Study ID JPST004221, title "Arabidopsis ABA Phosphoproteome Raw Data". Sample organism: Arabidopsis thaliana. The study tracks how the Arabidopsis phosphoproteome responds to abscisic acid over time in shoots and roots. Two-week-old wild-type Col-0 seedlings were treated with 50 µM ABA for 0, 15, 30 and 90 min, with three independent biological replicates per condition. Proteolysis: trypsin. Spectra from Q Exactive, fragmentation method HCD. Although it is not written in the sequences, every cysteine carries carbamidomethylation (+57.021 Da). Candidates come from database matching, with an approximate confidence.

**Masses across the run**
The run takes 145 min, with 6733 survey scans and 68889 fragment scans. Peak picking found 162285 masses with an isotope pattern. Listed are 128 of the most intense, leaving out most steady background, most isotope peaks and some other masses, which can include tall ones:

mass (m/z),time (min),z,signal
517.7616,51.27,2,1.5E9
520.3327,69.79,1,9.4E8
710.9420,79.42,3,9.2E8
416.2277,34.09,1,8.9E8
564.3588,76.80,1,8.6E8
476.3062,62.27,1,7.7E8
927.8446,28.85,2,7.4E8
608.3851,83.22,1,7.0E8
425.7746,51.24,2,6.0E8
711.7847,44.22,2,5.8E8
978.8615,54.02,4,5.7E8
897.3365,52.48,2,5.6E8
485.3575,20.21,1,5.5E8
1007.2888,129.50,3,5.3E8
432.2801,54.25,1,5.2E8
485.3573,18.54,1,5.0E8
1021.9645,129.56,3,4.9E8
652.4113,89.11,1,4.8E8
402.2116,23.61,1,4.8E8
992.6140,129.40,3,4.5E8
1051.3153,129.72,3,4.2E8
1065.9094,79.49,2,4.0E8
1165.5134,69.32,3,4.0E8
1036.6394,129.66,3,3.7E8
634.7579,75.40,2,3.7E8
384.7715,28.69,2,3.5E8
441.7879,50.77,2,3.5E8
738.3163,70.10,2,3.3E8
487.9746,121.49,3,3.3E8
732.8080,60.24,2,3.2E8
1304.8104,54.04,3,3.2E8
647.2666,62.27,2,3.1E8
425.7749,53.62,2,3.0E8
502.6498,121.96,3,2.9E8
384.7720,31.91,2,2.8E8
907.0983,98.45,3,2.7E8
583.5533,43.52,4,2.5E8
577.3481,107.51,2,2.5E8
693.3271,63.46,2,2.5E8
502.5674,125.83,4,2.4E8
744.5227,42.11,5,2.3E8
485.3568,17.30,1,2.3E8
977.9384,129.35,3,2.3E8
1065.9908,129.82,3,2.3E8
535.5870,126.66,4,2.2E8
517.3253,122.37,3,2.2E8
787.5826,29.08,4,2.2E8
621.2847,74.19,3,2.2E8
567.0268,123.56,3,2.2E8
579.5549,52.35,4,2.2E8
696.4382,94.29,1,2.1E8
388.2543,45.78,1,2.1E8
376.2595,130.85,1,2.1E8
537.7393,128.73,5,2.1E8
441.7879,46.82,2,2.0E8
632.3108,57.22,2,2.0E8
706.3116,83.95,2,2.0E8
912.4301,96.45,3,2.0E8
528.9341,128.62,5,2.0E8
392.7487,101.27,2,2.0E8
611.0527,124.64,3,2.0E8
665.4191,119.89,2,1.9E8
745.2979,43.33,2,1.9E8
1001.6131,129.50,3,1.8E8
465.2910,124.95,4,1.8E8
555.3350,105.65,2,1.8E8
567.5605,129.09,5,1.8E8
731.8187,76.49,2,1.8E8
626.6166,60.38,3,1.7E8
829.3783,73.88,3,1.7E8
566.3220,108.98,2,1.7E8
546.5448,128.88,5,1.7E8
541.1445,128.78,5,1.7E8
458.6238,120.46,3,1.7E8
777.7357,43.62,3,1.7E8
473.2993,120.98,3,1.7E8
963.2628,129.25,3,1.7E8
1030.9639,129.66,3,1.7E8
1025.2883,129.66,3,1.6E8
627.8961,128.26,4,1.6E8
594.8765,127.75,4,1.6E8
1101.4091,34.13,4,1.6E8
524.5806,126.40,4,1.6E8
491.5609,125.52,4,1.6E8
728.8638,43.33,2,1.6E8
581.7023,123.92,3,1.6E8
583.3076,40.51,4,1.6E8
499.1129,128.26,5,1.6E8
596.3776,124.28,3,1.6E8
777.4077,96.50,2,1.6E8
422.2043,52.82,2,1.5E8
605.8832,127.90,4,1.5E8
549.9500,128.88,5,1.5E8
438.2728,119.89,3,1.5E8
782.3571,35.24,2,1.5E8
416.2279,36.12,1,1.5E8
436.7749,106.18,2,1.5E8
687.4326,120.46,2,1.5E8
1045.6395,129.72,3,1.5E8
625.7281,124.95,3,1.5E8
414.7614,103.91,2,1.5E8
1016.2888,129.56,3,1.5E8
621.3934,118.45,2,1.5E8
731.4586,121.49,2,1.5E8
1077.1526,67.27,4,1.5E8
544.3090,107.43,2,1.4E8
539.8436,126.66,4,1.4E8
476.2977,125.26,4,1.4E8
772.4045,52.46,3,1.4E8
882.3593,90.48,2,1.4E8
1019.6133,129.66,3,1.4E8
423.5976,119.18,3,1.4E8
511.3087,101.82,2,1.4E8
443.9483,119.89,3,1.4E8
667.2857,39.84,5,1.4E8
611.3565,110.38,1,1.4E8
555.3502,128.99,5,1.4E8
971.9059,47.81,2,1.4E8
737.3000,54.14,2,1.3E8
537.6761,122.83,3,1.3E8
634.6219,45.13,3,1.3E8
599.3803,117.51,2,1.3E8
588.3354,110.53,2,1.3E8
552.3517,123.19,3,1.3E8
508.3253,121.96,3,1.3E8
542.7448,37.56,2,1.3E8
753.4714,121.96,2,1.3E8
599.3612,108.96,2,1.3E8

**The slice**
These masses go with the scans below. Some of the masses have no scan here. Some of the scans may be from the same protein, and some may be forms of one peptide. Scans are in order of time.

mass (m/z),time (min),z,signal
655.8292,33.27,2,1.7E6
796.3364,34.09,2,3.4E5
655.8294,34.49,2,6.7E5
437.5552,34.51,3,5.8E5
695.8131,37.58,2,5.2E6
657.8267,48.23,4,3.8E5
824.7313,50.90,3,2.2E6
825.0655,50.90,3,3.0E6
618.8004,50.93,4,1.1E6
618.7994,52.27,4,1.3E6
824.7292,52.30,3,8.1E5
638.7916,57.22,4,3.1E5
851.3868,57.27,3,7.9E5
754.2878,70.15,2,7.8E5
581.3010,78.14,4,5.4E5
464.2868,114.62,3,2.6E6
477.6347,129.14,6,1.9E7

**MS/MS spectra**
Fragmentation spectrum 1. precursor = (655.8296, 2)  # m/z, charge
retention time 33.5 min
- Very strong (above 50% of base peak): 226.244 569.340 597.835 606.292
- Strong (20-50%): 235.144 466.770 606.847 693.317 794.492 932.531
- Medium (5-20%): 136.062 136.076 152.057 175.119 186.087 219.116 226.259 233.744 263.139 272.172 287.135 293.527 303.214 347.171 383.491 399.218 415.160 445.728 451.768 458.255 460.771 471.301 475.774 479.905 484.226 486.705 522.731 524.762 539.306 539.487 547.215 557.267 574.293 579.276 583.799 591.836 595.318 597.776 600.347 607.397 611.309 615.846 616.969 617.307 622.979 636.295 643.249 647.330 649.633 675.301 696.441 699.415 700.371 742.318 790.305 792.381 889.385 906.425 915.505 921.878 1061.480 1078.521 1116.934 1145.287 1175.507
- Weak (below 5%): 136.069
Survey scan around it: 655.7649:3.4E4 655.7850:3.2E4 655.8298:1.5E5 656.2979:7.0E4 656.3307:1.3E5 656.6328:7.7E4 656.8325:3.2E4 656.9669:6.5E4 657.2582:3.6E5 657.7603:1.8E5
Leading candidate: YVSS[Phospho]PKPISPR
Match probability: 0.75
Runners-up: YVS[Phospho]SPKPISPR [0.25]
Localization is not certain.
From: Protein IQ-DOMAIN 13 (IQD13, Q9M199)
Fragment annotation, assuming the first: Imm-Y (136.076), y1 (175.119), a2 (235.144), b2 (263.139), y2 (272.172), y9-H3PO4++ (475.774), y9++ (524.762), y5 (569.340), y10++ (574.293), prec-H3PO4++ (606.847), b6 (742.318), y7 (794.492)

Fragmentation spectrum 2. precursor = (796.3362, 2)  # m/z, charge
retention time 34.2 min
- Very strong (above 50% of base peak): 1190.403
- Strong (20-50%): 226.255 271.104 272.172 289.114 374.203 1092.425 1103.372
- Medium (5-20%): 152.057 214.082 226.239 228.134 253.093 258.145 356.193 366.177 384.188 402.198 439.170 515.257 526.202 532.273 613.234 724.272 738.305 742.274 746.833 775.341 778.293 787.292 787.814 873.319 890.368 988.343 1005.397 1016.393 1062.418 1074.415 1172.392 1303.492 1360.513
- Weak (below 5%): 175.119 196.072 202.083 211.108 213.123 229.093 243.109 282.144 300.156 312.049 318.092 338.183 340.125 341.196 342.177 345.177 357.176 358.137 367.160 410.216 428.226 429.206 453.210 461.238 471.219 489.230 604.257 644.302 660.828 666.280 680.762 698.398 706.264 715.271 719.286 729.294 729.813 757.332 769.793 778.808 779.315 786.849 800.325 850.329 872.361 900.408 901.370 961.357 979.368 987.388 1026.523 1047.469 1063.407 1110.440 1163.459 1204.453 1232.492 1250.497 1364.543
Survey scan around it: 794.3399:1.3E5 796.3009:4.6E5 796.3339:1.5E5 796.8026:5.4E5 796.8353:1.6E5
Leading candidate: LNNSFDTS[Phospho]TPNSSK
Match probability: 0.50
Runners-up: LNNSFDTST[Phospho]PNSSK [0.35]
Localization is not certain.
From: Protein IQ-DOMAIN 13 (IQD13, Q9M199)
Fragment annotation, assuming the first: b2-NH3 (211.108), b2 (228.134), b3 (342.177), y8-H3PO4++ (402.198), b4 (429.206), y5 (532.273), prec-NH3++ (787.814), y7 (800.325), y8 (901.370), y9 (1016.393), y10 (1163.459), y11-H2O (1232.492), y11 (1250.497), y12 (1364.543)

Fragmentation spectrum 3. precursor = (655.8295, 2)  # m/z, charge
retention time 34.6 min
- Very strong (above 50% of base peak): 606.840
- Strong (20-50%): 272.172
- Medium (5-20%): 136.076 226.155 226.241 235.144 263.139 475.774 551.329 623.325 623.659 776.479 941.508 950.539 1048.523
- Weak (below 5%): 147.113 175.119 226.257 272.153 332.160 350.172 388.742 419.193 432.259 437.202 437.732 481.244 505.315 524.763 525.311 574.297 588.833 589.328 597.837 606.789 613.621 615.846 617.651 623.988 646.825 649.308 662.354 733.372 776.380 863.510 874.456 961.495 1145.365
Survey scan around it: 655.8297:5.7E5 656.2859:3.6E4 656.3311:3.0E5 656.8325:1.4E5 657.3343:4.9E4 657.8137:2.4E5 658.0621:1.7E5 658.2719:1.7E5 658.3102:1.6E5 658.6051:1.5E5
Leading candidate: YVSSPKPIS[Phospho]PR
Match probability: 0.99
From: Protein IQ-DOMAIN 13 (IQD13, Q9M199)
Fragment annotation: Imm-Y (136.076), y1 (175.119), internal PK (226.155), a2 (235.144), b2 (263.139), y2 (272.172), b3-H2O (332.160), b3 (350.172), y7-H3PO4++ (388.742), b4-H2O (419.193), y8-H3PO4++ (432.259), b4 (437.202), y7++ (437.732), y9-H3PO4++ (475.774), y8++ (481.244), y9++ (524.763), y10-H3PO4++ (525.311), y5-H3PO4 (551.329), y10++ (574.297), prec-H3PO4++ (606.840), prec-H2O++ (646.825), y5 (649.308), b6 (662.354), y7-H3PO4 (776.479), y8-H3PO4 (863.510), y7 (874.456), b9-H3PO4 (941.508), y9-H3PO4 (950.539), y8 (961.495), y9 (1048.523)

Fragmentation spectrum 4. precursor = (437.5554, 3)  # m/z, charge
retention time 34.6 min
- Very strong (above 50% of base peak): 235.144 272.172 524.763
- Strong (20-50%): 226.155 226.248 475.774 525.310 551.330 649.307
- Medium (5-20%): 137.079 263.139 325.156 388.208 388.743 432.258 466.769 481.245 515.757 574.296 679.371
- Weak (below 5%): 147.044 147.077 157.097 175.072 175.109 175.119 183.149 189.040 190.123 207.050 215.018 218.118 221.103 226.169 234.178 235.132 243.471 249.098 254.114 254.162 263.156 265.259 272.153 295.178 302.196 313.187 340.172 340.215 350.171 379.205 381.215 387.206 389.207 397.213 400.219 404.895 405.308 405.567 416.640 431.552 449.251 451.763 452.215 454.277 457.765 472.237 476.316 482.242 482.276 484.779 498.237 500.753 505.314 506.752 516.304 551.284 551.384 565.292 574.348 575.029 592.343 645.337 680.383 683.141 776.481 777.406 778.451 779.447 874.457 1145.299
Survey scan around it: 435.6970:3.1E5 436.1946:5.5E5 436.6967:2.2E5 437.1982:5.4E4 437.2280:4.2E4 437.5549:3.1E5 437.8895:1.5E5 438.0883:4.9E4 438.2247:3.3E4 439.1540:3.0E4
Same neutral mass as scan 3, in a different charge state and at about the same time. The peaks in common include scan 3's b3, y1, y2, y5, y7, y8++, y9++ and y10++.
Leading candidate: YVSSPKPIS[Phospho]PR
Match probability: 0.99
From: Protein IQ-DOMAIN 13 (IQD13, Q9M199)
Fragment annotation: internal SS-CO (147.077), internal SS (175.072), y1 (175.119), internal PK (226.155), a2 (235.144), y2-H2O (254.162), b2 (263.139), y2 (272.172), internal SPK-H2O (295.178), internal SPK (313.187), y5++ (325.156), y6-H3PO4++ (340.215), b3 (350.171), y7-H3PO4++ (388.743), y6++ (389.207), internal SSPK (400.219), prec-H3PO4+++ (404.895), prec-H2O+++ (431.552), y8-H3PO4++ (432.258), y4-H3PO4 (454.277), y8-H2O++ (472.237), y9-H3PO4++ (475.774), y8++ (481.245), y9-H2O++ (515.757), y9++ (524.763), y10-H3PO4++ (525.310), y5-H3PO4 (551.330), y10-H2O++ (565.292), y10++ (574.296), y5 (649.307), y7-H3PO4 (776.481), y6 (777.406), y7 (874.457)

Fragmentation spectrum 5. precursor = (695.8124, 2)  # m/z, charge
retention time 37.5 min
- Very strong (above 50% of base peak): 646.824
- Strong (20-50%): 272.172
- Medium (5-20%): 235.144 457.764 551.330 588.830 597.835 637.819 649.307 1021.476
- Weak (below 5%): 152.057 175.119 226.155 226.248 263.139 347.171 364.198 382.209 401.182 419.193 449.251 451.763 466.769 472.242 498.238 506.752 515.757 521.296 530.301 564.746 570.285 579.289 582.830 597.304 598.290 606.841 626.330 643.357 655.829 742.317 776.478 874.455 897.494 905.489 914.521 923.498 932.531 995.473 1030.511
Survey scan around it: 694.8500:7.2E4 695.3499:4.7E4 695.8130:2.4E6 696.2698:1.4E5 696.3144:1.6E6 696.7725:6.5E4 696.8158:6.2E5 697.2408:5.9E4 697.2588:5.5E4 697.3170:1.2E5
Compared with scan 3, the neutral mass is about 79.97 Da heavier. Recurring here: scan 3's b2, y1, y2, y5 and y7. Shifted by that mass, divided by the ion's charge: that scan's b6 to 742.317, y9++ to 564.746.
Leading candidate: YVSS[Phospho]PKPIS[Phospho]PR
Match probability: 0.95
From: Protein IQ-DOMAIN 13 (IQD13, Q9M199)
Fragment annotation: y1 (175.119), internal PK (226.155), a2 (235.144), b2 (263.139), y2 (272.172), b4-H3PO4 (419.193), y8-H3PO4++ (472.242), y9-H3PO4++ (515.757), y5-H3PO4 (551.330), y9++ (564.746), prec-H3PO4++ (646.824), y5 (649.307), b6 (742.317), y7-H3PO4 (776.478), y7 (874.455), b9-H3PO4 (1021.476), y9-H3PO4 (1030.511)

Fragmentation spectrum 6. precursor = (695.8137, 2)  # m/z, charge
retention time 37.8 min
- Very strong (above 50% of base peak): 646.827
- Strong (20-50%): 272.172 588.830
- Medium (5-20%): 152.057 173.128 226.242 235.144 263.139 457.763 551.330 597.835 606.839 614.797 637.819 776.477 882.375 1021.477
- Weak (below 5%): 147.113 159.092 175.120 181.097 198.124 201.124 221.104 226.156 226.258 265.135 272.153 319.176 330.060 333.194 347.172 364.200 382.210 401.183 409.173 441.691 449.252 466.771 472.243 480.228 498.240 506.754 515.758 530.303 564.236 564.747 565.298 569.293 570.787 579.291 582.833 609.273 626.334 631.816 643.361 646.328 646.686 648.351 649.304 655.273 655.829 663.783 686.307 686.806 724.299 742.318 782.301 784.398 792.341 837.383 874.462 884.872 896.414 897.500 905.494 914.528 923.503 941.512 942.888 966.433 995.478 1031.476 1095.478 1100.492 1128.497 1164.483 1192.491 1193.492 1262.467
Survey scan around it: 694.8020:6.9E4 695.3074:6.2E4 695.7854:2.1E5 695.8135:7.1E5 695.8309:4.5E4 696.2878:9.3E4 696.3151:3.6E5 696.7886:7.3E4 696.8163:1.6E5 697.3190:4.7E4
Same precursor as scan 5 and at about the same time. The peaks in common include scan 5's b2, b6, y1, y2, y5, y7 and y9++.
Leading candidate: YVSS[Phospho]PKPIS[Phospho]PR
Match probability: 0.95
From: Protein IQ-DOMAIN 13 (IQD13, Q9M199)
Fragment annotation: y1 (175.120), internal PK (226.156), a2 (235.144), b2 (263.139), y2 (272.172), y8-H3PO4++ (472.243), y9-H3PO4++ (515.758), y5-H3PO4 (551.330), y9++ (564.747), y10-H3PO4++ (565.298), prec-H3PO4++ (646.827), y5 (649.304), prec-H2O++ (686.806), b6-H2O (724.299), b6 (742.318), y7-H3PO4 (776.477), y7 (874.462), b9-H3PO4 (1021.477), y9 (1128.497)

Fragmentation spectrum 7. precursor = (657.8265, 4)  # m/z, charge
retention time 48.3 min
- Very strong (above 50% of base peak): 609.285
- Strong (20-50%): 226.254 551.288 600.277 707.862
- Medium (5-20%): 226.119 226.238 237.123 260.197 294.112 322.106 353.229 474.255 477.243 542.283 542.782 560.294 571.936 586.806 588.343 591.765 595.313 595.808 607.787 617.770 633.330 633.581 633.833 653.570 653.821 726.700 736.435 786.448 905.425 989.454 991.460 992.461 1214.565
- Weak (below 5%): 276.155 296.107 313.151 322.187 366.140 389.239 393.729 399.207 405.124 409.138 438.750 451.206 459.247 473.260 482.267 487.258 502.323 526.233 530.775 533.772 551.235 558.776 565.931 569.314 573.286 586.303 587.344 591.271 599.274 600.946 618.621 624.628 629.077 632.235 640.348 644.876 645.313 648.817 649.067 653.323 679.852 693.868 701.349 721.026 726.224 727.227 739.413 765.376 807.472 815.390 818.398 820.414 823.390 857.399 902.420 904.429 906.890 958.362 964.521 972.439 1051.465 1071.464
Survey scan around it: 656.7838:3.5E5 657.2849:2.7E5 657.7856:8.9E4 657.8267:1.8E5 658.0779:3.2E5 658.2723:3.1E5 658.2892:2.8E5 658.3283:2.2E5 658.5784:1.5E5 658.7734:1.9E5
Leading candidate: RLT[Phospho]PTRPSLSPQPQSSNQNHFR
Match probability: 0.70
Runners-up: RLTPTRPSLS[Phospho]PQPQSSNQNHFR [0.20]
Localization is not certain.
From: Protein IQ-DOMAIN 13 (IQD13, Q9M199)
Fragment annotation, assuming the first: internal SPQ (313.151), y2 (322.187), b3-H3PO4 (353.229), b3 (451.206), y3 (459.247), b9-H2O++ (542.782), y4 (573.286), b10-H2O++ (586.303), b10-H2O++ 13C (586.806), b10++ (595.313), y10-NH3++ (599.274), y10++ (607.787), prec-H3PO4++++ (633.330), prec-H3PO4++++ 13C (633.581), prec-H3PO4++++ 13C2 (633.833), prec-H2O++++ (653.323), prec-NH3++++ (653.570), prec-NH3++++ 13C (653.821), y5 (701.349), b12++ (707.862), y19+++ (726.700), y6 (815.390), b14++ (820.414), y7 (902.420), y8 (989.454), y10 (1214.565)

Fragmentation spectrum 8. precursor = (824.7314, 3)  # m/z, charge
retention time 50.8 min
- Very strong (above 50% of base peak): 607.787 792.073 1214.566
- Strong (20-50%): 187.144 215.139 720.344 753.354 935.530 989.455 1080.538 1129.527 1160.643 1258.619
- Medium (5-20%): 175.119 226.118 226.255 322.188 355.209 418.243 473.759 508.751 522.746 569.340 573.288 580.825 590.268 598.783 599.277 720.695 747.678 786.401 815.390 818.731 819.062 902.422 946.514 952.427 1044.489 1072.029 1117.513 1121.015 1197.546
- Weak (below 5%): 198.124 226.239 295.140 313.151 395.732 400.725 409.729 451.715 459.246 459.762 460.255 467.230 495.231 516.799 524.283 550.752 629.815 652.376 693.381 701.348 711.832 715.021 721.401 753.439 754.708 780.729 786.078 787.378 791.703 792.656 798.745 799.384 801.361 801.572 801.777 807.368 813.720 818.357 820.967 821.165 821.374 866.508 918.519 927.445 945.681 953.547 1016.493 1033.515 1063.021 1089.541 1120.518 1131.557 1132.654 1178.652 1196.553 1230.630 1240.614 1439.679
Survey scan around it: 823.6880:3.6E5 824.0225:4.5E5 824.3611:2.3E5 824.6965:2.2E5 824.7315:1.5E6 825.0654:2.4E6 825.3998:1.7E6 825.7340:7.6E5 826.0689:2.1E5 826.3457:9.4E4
Leading candidate: LTPTRPSLS[Phospho]PQPQSSNQNHFR
Match probability: 0.98
From: Protein IQ-DOMAIN 13 (IQD13, Q9M199)
Fragment annotation: y1 (175.119), a2 (187.144), internal PQ-CO (198.124), b2 (215.139), internal PQ (226.118), internal PQS-H2O (295.140), internal PQS (313.151), y2 (322.188), internal PTR (355.209), y7++ (451.715), y3 (459.246), y8++ (495.231), b10-H3PO4++ (516.799), y9-NH3++ (550.752), b5 (569.340), y4 (573.288), b11-H3PO4++ (580.825), y10-H2O++ (598.783), y10-NH3++ (599.277), y10++ (607.787), b11++ (629.815), internal PTRPSL (652.376), b13-H3PO4++ (693.381), y5 (701.348), y12-NH3++ (711.832), y12++ (720.344), y19+++ (753.354), prec-H3PO4+++ (792.073), y6 (815.390), prec-H2O+++ (818.731), prec-NH3+++ (819.062), b8 (866.508), y7 (902.422), b9-H3PO4 (935.530), y16++ (952.427), y8 (989.455), b9 (1033.515), y19-H3PO4++ (1080.538), y9 (1117.513), y19-H2O++ (1120.518), y19-NH3++ (1121.015), y19++ (1129.527), b11-H3PO4 (1160.643), y10-H2O (1196.553), y10-NH3 (1197.546), y10 (1214.566), a11 (1230.630), b11-H2O (1240.614), b11 (1258.619), y12 (1439.679)

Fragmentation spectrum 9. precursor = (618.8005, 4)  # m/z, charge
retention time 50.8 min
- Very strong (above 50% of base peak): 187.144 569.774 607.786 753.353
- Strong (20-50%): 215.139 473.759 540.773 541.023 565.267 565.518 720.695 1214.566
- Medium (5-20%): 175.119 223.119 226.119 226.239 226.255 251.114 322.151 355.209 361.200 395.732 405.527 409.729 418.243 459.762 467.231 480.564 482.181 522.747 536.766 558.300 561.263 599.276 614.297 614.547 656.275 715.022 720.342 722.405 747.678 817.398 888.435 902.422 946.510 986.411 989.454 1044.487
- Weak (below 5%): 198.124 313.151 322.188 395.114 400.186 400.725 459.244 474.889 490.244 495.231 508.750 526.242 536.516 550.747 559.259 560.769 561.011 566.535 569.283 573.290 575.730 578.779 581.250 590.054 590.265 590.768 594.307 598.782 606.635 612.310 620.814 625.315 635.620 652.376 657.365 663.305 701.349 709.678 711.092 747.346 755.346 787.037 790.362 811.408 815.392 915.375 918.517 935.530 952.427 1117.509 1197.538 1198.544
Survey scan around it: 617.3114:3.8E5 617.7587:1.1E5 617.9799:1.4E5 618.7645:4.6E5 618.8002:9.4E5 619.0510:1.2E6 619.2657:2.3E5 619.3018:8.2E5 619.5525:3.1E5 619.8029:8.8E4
Same neutral mass as scan 8, in a different charge state and at about the same time. Shared peaks include scan 8's y8, y8++, y9, y10, y10++, y12++, y16++ and y19+++.
Leading candidate: LTPTRPSLS[Phospho]PQPQSSNQNHFR
Match probability: 0.75
Runners-up: LTPTRPS[Phospho]LSPQPQSSNQNHFR [0.25]
Localization is not certain.
From: Protein IQ-DOMAIN 13 (IQD13, Q9M199)
Fragment annotation, assuming the first: y1 (175.119), a2 (187.144), internal PQ-CO (198.124), b2 (215.139), internal PQ (226.119), internal PQS (313.151), y2 (322.188), internal PTR (355.209), internal PQSS (400.186), y10+++ (405.527), y3 (459.244), y12+++ (480.564), y8++ (495.231), y9-NH3++ (550.747), y9++ (559.259), y19++++ (565.267), y19++++ 13C (565.518), y4 (573.290), prec-H3PO4++++ (594.307), y10-H2O++ (598.782), y10-NH3++ (599.276), y10++ (607.786), prec-H2O++++ (614.297), prec-NH3++++ (614.547), internal PTRPSL (652.376), y11-NH3++ (663.305), y5 (701.349), y12++ (720.342), y19+++ (753.353), y20+++ (787.037), y6 (815.392), y7 (902.422), b9-H3PO4 (935.530), y16++ (952.427), y8 (989.454), y9 (1117.509), y10-NH3 (1197.538), y10-NH3 13C (1198.544), y10 (1214.566)

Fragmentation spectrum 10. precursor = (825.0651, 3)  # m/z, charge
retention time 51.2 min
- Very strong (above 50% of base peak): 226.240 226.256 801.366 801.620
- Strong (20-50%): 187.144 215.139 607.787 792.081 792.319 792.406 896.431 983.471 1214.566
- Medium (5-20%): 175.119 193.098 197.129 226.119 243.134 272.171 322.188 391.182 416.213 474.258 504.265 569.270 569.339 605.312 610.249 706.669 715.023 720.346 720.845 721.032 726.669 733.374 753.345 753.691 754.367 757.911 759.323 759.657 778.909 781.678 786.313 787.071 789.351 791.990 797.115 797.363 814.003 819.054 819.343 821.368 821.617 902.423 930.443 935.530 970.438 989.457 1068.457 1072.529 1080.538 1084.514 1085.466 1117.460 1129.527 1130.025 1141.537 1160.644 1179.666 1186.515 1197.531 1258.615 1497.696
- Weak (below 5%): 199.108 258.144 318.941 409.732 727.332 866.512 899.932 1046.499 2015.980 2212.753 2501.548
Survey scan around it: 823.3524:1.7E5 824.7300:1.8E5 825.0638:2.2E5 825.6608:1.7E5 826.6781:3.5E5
Leading candidate: LTPTRPSLS[Phospho]PQPQSSNQNHFR isolated at M+1
Match probability: 0.90
From: Protein IQ-DOMAIN 13 (IQD13, Q9M199)
Fragment annotation: y1 (175.119), a2 (187.144), b2-H2O (197.129), b2 (215.139), y2 (322.188), b5 (569.339), y10++ (607.787), y12++ (720.346), y12++ 13C (720.845), prec-H3PO4+++ (792.081), prec-NH3+++ (819.054), b8 (866.512), y7 (902.423), b9-H3PO4 (935.530), y8 (989.457), y19-H3PO4++ (1080.538), y19++ (1129.527), y19++ 13C (1130.025), b11-H3PO4 (1160.644), y10-NH3 (1197.531), y10 (1214.566), b11 (1258.615)

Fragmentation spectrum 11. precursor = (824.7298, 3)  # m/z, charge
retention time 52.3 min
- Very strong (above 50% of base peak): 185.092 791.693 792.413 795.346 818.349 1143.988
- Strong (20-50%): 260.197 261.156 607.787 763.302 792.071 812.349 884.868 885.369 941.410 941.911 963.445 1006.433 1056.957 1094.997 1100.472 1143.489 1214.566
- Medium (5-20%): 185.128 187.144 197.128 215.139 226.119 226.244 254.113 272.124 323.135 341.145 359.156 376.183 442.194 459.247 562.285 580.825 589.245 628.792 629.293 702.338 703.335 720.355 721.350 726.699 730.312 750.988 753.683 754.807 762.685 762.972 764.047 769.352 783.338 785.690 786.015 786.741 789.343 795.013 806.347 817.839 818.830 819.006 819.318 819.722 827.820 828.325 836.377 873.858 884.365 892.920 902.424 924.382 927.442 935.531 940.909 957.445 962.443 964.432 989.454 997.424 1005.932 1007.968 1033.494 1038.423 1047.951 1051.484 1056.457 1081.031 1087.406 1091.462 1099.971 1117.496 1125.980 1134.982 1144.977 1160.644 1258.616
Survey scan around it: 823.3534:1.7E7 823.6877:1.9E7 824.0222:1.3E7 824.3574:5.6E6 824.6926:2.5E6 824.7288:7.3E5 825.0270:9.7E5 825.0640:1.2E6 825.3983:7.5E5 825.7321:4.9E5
The same precursor as scan 8. Recurring here: that scan's b2, b11, y3, y7, y8, y10 and y10++.
Leading candidate: LTPTRPSLS[Phospho]PQPQSSNQNHFR
Match probability: 0.50
Runners-up: LTPTRPS[Phospho]LSPQPQSSNQNHFR [0.20]; LTPT[Phospho]RPSLSPQPQSSNQNHFR [0.05]; LT[Phospho]PTRPSLSPQPQSSNQNHFR [0.05]
Localization is not certain.
From: Protein IQ-DOMAIN 13 (IQD13, Q9M199)
Fragment annotation, assuming the first: a2 (187.144), b2-H2O (197.128), b2 (215.139), y3 (459.247), b11-H3PO4++ (580.825), y10++ (607.787), prec-H3PO4+++ (792.071), y7 (902.424), b9-H3PO4 (935.531), y8 (989.454), b11-H3PO4 (1160.644), y10 (1214.566), b11 (1258.616)

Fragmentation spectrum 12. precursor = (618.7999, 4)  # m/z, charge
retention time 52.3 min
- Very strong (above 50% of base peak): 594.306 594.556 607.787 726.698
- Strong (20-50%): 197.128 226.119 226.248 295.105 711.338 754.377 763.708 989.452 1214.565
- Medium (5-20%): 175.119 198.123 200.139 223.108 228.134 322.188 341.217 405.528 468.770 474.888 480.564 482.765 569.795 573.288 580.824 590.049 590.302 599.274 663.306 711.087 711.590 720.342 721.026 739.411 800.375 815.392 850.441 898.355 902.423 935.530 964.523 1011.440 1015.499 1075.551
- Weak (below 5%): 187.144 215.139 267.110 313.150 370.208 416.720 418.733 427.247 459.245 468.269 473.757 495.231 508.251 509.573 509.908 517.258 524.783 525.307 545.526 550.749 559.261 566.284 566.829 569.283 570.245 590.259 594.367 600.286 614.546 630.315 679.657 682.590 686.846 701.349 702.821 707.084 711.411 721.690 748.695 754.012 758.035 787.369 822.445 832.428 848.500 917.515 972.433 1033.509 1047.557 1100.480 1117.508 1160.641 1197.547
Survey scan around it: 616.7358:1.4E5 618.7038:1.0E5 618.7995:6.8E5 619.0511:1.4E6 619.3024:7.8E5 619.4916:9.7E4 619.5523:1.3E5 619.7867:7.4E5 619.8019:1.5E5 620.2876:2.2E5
The same neutral mass as scan 8, in a different charge state, but 2 min later. A modification may sit on another residue here, which would move the fragments between the two sites. The peaks in common include scan 8's y6, y7, y8, y8++, y9, y10, y10++ and y12++.
Leading candidate: LTPTRPS[Phospho]LSPQPQSSNQNHFR
Match probability: 0.55
Runners-up: LT[Phospho]PTRPSLSPQPQSSNQNHFR [0.30]; LTPT[Phospho]RPSLSPQPQSSNQNHFR [0.05]; LTPTRPSLS[Phospho]PQPQSSNQNHFR [0.05]
Localization is not certain.
From: Protein IQ-DOMAIN 13 (IQD13, Q9M199)
Fragment annotation, assuming the first: y1 (175.119), a2 (187.144), b2-H2O (197.128), internal PQ-CO (198.123), b2 (215.139), internal PQ (226.119), internal SPQ (313.150), y2 (322.188), y10+++ (405.528), y3 (459.245), b9-H3PO4++ (468.269), y12+++ (480.564), y8++ (495.231), b9-H2O++ (508.251), y13+++ (509.573), y13+++ 13C (509.908), b9++ (517.258), y9-NH3++ (550.749), y9++ (559.261), y4 (573.288), b11-H3PO4++ (580.824), prec-H3PO4++++ (594.306), prec-H3PO4++++ 13C (594.556), y10-NH3++ (599.274), y10++ (607.787), prec-NH3++++ (614.546), y11-NH3++ (663.306), y5 (701.349), y12-H2O++ (711.338), y12++ (720.342), y6 (815.392), b8-H3PO4 (848.500), y7 (902.423), b9-H3PO4 (935.530), y8-NH3 (972.433), y8 (989.452), b9-H2O (1015.499), b9 (1033.509), y9-NH3 (1100.480), y9 (1117.508), b11-H3PO4 (1160.641), y10-NH3 (1197.547), y10 (1214.565)

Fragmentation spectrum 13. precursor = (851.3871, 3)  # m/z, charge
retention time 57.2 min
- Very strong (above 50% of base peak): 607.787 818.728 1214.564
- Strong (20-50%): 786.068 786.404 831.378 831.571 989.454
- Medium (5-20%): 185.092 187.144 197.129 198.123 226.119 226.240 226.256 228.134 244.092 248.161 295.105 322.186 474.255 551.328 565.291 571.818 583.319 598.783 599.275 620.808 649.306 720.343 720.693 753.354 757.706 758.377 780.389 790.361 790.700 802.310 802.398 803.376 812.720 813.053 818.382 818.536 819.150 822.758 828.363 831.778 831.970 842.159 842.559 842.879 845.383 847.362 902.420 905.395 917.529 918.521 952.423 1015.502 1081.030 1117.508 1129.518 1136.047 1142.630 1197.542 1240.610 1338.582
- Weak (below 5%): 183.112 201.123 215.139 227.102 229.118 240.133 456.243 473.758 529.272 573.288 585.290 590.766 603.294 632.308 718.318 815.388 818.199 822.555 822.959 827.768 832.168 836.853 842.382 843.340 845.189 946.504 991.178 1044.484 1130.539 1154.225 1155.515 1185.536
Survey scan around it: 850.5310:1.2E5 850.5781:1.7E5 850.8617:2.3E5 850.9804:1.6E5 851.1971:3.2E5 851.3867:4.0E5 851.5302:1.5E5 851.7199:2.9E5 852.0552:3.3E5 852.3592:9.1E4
Against scan 8, this peptide measures about 79.97 Da heavier. Recurring here: scan 8's y8, y9, y10, y10++, y12++, y16++, y19++ and y19+++. Moved by the same mass: that scan's b2 to 295.105, b5 to 649.306, b11 to 1338.582.
Leading candidate: LT[Phospho]PTRPSLS[Phospho]PQPQSSNQNHFR
Match probability: 0.85
Runners-up: LT[Phospho]PTRPS[Phospho]LSPQPQSSNQNHFR [0.10]
Localization is not certain.
From: Protein IQ-DOMAIN 13 (IQD13, Q9M199)
Fragment annotation, assuming the first: internal SL-H2O (183.112), internal PS (185.092), b2-H3PO4 (197.129), internal PQ-CO (198.123), internal SL (201.123), internal PQ (226.119), b2 (295.105), y2 (322.186), b5-H3PO4 (551.328), y4 (573.288), y10-H2O++ (598.783), y10-NH3++ (599.275), y10++ (607.787), b11-H3PO4++ (620.808), b5 (649.306), b12++ (718.318), y12++ (720.343), y19+++ (753.354), y6 (815.388), prec-H3PO4+++ (818.728), prec-H2O+++ (845.383), y7 (902.420), y16++ (952.423), y8 (989.454), b9-H3PO4 (1015.502), y9 (1117.508), y19++ (1129.518), y10-NH3 (1197.542), y10 (1214.564), b11-H3PO4 (1240.610), b11 (1338.582)

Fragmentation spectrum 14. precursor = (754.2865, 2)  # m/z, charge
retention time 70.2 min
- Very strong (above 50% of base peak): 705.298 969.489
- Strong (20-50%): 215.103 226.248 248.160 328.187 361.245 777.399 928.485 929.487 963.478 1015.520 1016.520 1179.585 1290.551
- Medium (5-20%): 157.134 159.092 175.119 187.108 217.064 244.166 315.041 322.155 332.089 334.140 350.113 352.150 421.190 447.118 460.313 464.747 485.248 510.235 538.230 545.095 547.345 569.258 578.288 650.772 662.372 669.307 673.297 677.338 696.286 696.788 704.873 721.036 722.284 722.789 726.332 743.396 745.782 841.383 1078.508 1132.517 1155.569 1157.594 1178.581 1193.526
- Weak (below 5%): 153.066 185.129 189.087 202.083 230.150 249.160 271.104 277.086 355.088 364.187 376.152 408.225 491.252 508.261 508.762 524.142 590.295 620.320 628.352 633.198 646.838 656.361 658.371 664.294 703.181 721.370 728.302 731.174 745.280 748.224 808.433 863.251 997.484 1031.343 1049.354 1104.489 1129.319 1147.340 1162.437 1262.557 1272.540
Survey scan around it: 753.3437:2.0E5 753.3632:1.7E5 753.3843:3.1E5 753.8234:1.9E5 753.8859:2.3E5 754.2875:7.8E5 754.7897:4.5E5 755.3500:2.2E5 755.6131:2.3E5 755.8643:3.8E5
Leading candidate: M[Oxidation]S[Phospho]DDWDDSVLTK
Match probability: 0.99
From: Protein IQ-DOMAIN 13 (IQD13, Q9M199)
Fragment annotation: Imm-W (159.092), b2-H3PO4 (217.064), y2-H2O (230.150), y2 (248.160), b2 (315.041), b3-H3PO4 (332.089), y3 (361.245), b4-H3PO4 (447.118), y4 (460.313), b4 (545.095), y5 (547.345), b5-H3PO4 (633.198), y6 (662.372), a5 (703.181), prec-H3PO4++ (705.298), prec-CH4SO++ (722.284), prec-CH4SO++ 13C (722.789), b5 (731.174), prec-H2O++ (745.280), prec-H2O++ 13C (745.782), b6-H3PO4 (748.224), y7 (777.399), b7-H3PO4 (863.251), y8 (963.478), b9-H3PO4 (1049.354), y9 (1078.508), b9-H2O (1129.319), b10-H3PO4 (1162.437), y10 (1193.526), y11-H3PO4 (1262.557)

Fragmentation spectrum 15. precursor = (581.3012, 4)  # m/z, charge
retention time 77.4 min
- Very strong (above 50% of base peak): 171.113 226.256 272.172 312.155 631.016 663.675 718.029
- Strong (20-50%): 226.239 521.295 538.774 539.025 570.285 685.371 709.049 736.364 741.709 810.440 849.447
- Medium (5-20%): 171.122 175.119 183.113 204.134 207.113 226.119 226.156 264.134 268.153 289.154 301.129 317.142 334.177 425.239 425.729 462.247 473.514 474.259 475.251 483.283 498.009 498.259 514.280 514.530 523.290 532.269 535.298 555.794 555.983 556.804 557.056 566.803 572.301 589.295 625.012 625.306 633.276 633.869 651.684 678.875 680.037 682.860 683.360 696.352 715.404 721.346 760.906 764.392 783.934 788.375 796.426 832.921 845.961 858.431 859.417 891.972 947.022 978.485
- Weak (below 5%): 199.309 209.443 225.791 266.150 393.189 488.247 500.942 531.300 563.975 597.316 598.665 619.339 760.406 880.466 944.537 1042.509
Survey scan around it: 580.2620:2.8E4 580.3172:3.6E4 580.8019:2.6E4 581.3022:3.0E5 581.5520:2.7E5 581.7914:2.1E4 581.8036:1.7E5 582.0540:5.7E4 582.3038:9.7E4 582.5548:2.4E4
Leading candidate: VAYPQVHYPKPPSPKPPS[Phospho]PR
Match probability: 0.99
From: Protein IQ-DOMAIN 13 (IQD13, Q9M199)
Fragment annotation: b2 (171.113), y1 (175.119), y5-H3PO4++ (268.153), y2 (272.172), y5++ (317.142), b3 (334.177), internal PQVH (462.247), internal YPQV (488.247), y17++++ (498.009), y17++++ 13C (498.259), y10-H3PO4++ (521.295), y5-H3PO4 (535.298), y18++++ (538.774), y18++++ 13C (539.025), prec-H3PO4++++ (556.804), prec-H3PO4++++ 13C (557.056), b15+++ (563.975), y10++ (570.285), internal PQVHY (625.306), y5 (633.276), y12-H3PO4++ (633.869), y17+++ (663.675), y12++ (682.860), y12++ 13C (683.360), y13-H3PO4++ (715.404), y18+++ (718.029), y19+++ (741.709), y13++ (764.392), y14-H3PO4++ (783.934), y14++ (832.921), y7 (858.431), y9-H3PO4 (944.537), y9 (1042.509)

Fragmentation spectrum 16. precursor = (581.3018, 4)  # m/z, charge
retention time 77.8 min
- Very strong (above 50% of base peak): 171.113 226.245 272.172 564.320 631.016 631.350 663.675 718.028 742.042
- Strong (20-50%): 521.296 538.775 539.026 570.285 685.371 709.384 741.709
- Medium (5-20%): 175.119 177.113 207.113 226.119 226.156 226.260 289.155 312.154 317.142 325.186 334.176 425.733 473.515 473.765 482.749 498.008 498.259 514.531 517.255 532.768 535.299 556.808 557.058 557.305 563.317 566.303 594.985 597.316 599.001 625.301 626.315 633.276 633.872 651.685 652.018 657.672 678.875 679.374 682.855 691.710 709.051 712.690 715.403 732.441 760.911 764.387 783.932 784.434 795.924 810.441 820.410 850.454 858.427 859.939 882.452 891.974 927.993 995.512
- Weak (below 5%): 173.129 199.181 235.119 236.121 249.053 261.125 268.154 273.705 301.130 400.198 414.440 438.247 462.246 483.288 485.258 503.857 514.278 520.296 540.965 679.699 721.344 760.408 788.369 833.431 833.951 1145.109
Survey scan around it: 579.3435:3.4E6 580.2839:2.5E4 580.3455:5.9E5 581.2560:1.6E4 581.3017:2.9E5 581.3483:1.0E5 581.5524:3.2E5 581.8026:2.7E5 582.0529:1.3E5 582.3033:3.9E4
Same precursor as scan 15 and at about the same time. Shared peaks include scan 15's y10++, y12++, y13++, y17+++, y17++++, y18+++, y18++++ and y19+++.
Leading candidate: VAYPQVHYPKPPSPKPPS[Phospho]PR
Match probability: 0.99
From: Protein IQ-DOMAIN 13 (IQD13, Q9M199)
Fragment annotation: b2 (171.113), y1 (175.119), y5-H3PO4++ (268.154), y2 (272.172), y5++ (317.142), internal PQV (325.186), b3 (334.176), internal VHY (400.198), y4-H3PO4 (438.247), internal PQVH (462.246), y17++++ (498.008), y17++++ 13C (498.259), y10-H3PO4++ (521.296), y5-H3PO4 (535.299), y18++++ (538.775), y18++++ 13C (539.026), prec-H3PO4++++ (556.808), prec-H3PO4++++ 13C (557.058), prec-H3PO4++++ 13C2 (557.305), y10++ (570.285), y5 (633.276), y12-H3PO4++ (633.872), y17+++ (663.675), y12++ (682.855), y13-H3PO4++ (715.403), y18+++ (718.028), y19+++ (741.709), y19+++ 13C (742.042), y13++ (764.387), y14-H3PO4++ (783.932), y14-H3PO4++ 13C (784.434), y7 (858.427), y15++ (882.452)

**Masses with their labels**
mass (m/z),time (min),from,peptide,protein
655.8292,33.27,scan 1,YVSS[Phospho]PKPISPR (site uncertain),IQD13
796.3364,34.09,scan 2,LNNSFDTS[Phospho]TPNSSK (site uncertain),IQD13
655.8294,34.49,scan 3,YVSSPKPIS[Phospho]PR,IQD13
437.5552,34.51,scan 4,YVSSPKPIS[Phospho]PR,IQD13
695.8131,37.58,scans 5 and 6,YVSS[Phospho]PKPIS[Phospho]PR,IQD13
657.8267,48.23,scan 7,RLT[Phospho]PTRPSLSPQPQSSNQNHFR (site uncertain),IQD13
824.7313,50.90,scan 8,LTPTRPSLS[Phospho]PQPQSSNQNHFR,IQD13
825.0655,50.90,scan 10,LTPTRPSLS[Phospho]PQPQSSNQNHFR isolated at M+1,IQD13
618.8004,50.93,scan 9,LTPTRPSLS[Phospho]PQPQSSNQNHFR (site uncertain),IQD13
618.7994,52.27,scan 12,LTPTRPS[Phospho]LSPQPQSSNQNHFR (site uncertain),IQD13
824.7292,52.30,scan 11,LTPTRPSLS[Phospho]PQPQSSNQNHFR (site uncertain),IQD13
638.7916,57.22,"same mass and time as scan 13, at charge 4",LT[Phospho]PTRPSLS[Phospho]PQPQSSNQNHFR (site uncertain),IQD13
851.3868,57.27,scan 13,LT[Phospho]PTRPSLS[Phospho]PQPQSSNQNHFR (site uncertain),IQD13
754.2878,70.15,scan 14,M[Oxidation]S[Phospho]DDWDDSVLTK,IQD13
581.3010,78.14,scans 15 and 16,VAYPQVHYPKPPSPKPPS[Phospho]PR,IQD13
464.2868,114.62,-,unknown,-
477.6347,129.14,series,"likely a PEG-type polymer or detergent, one of a series with steps of C2H4O",-

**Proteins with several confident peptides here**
- Scans 1, 2, 3, 4, 5, 6, 7, 8, 9, 10, 11, 12, 13, 14, 15 and 16: 6 peptides of Protein IQ-DOMAIN 13 (IQD13, Q9M199). These scans cover residues 115-145, 253-264 and 327-362 of its 517 residues.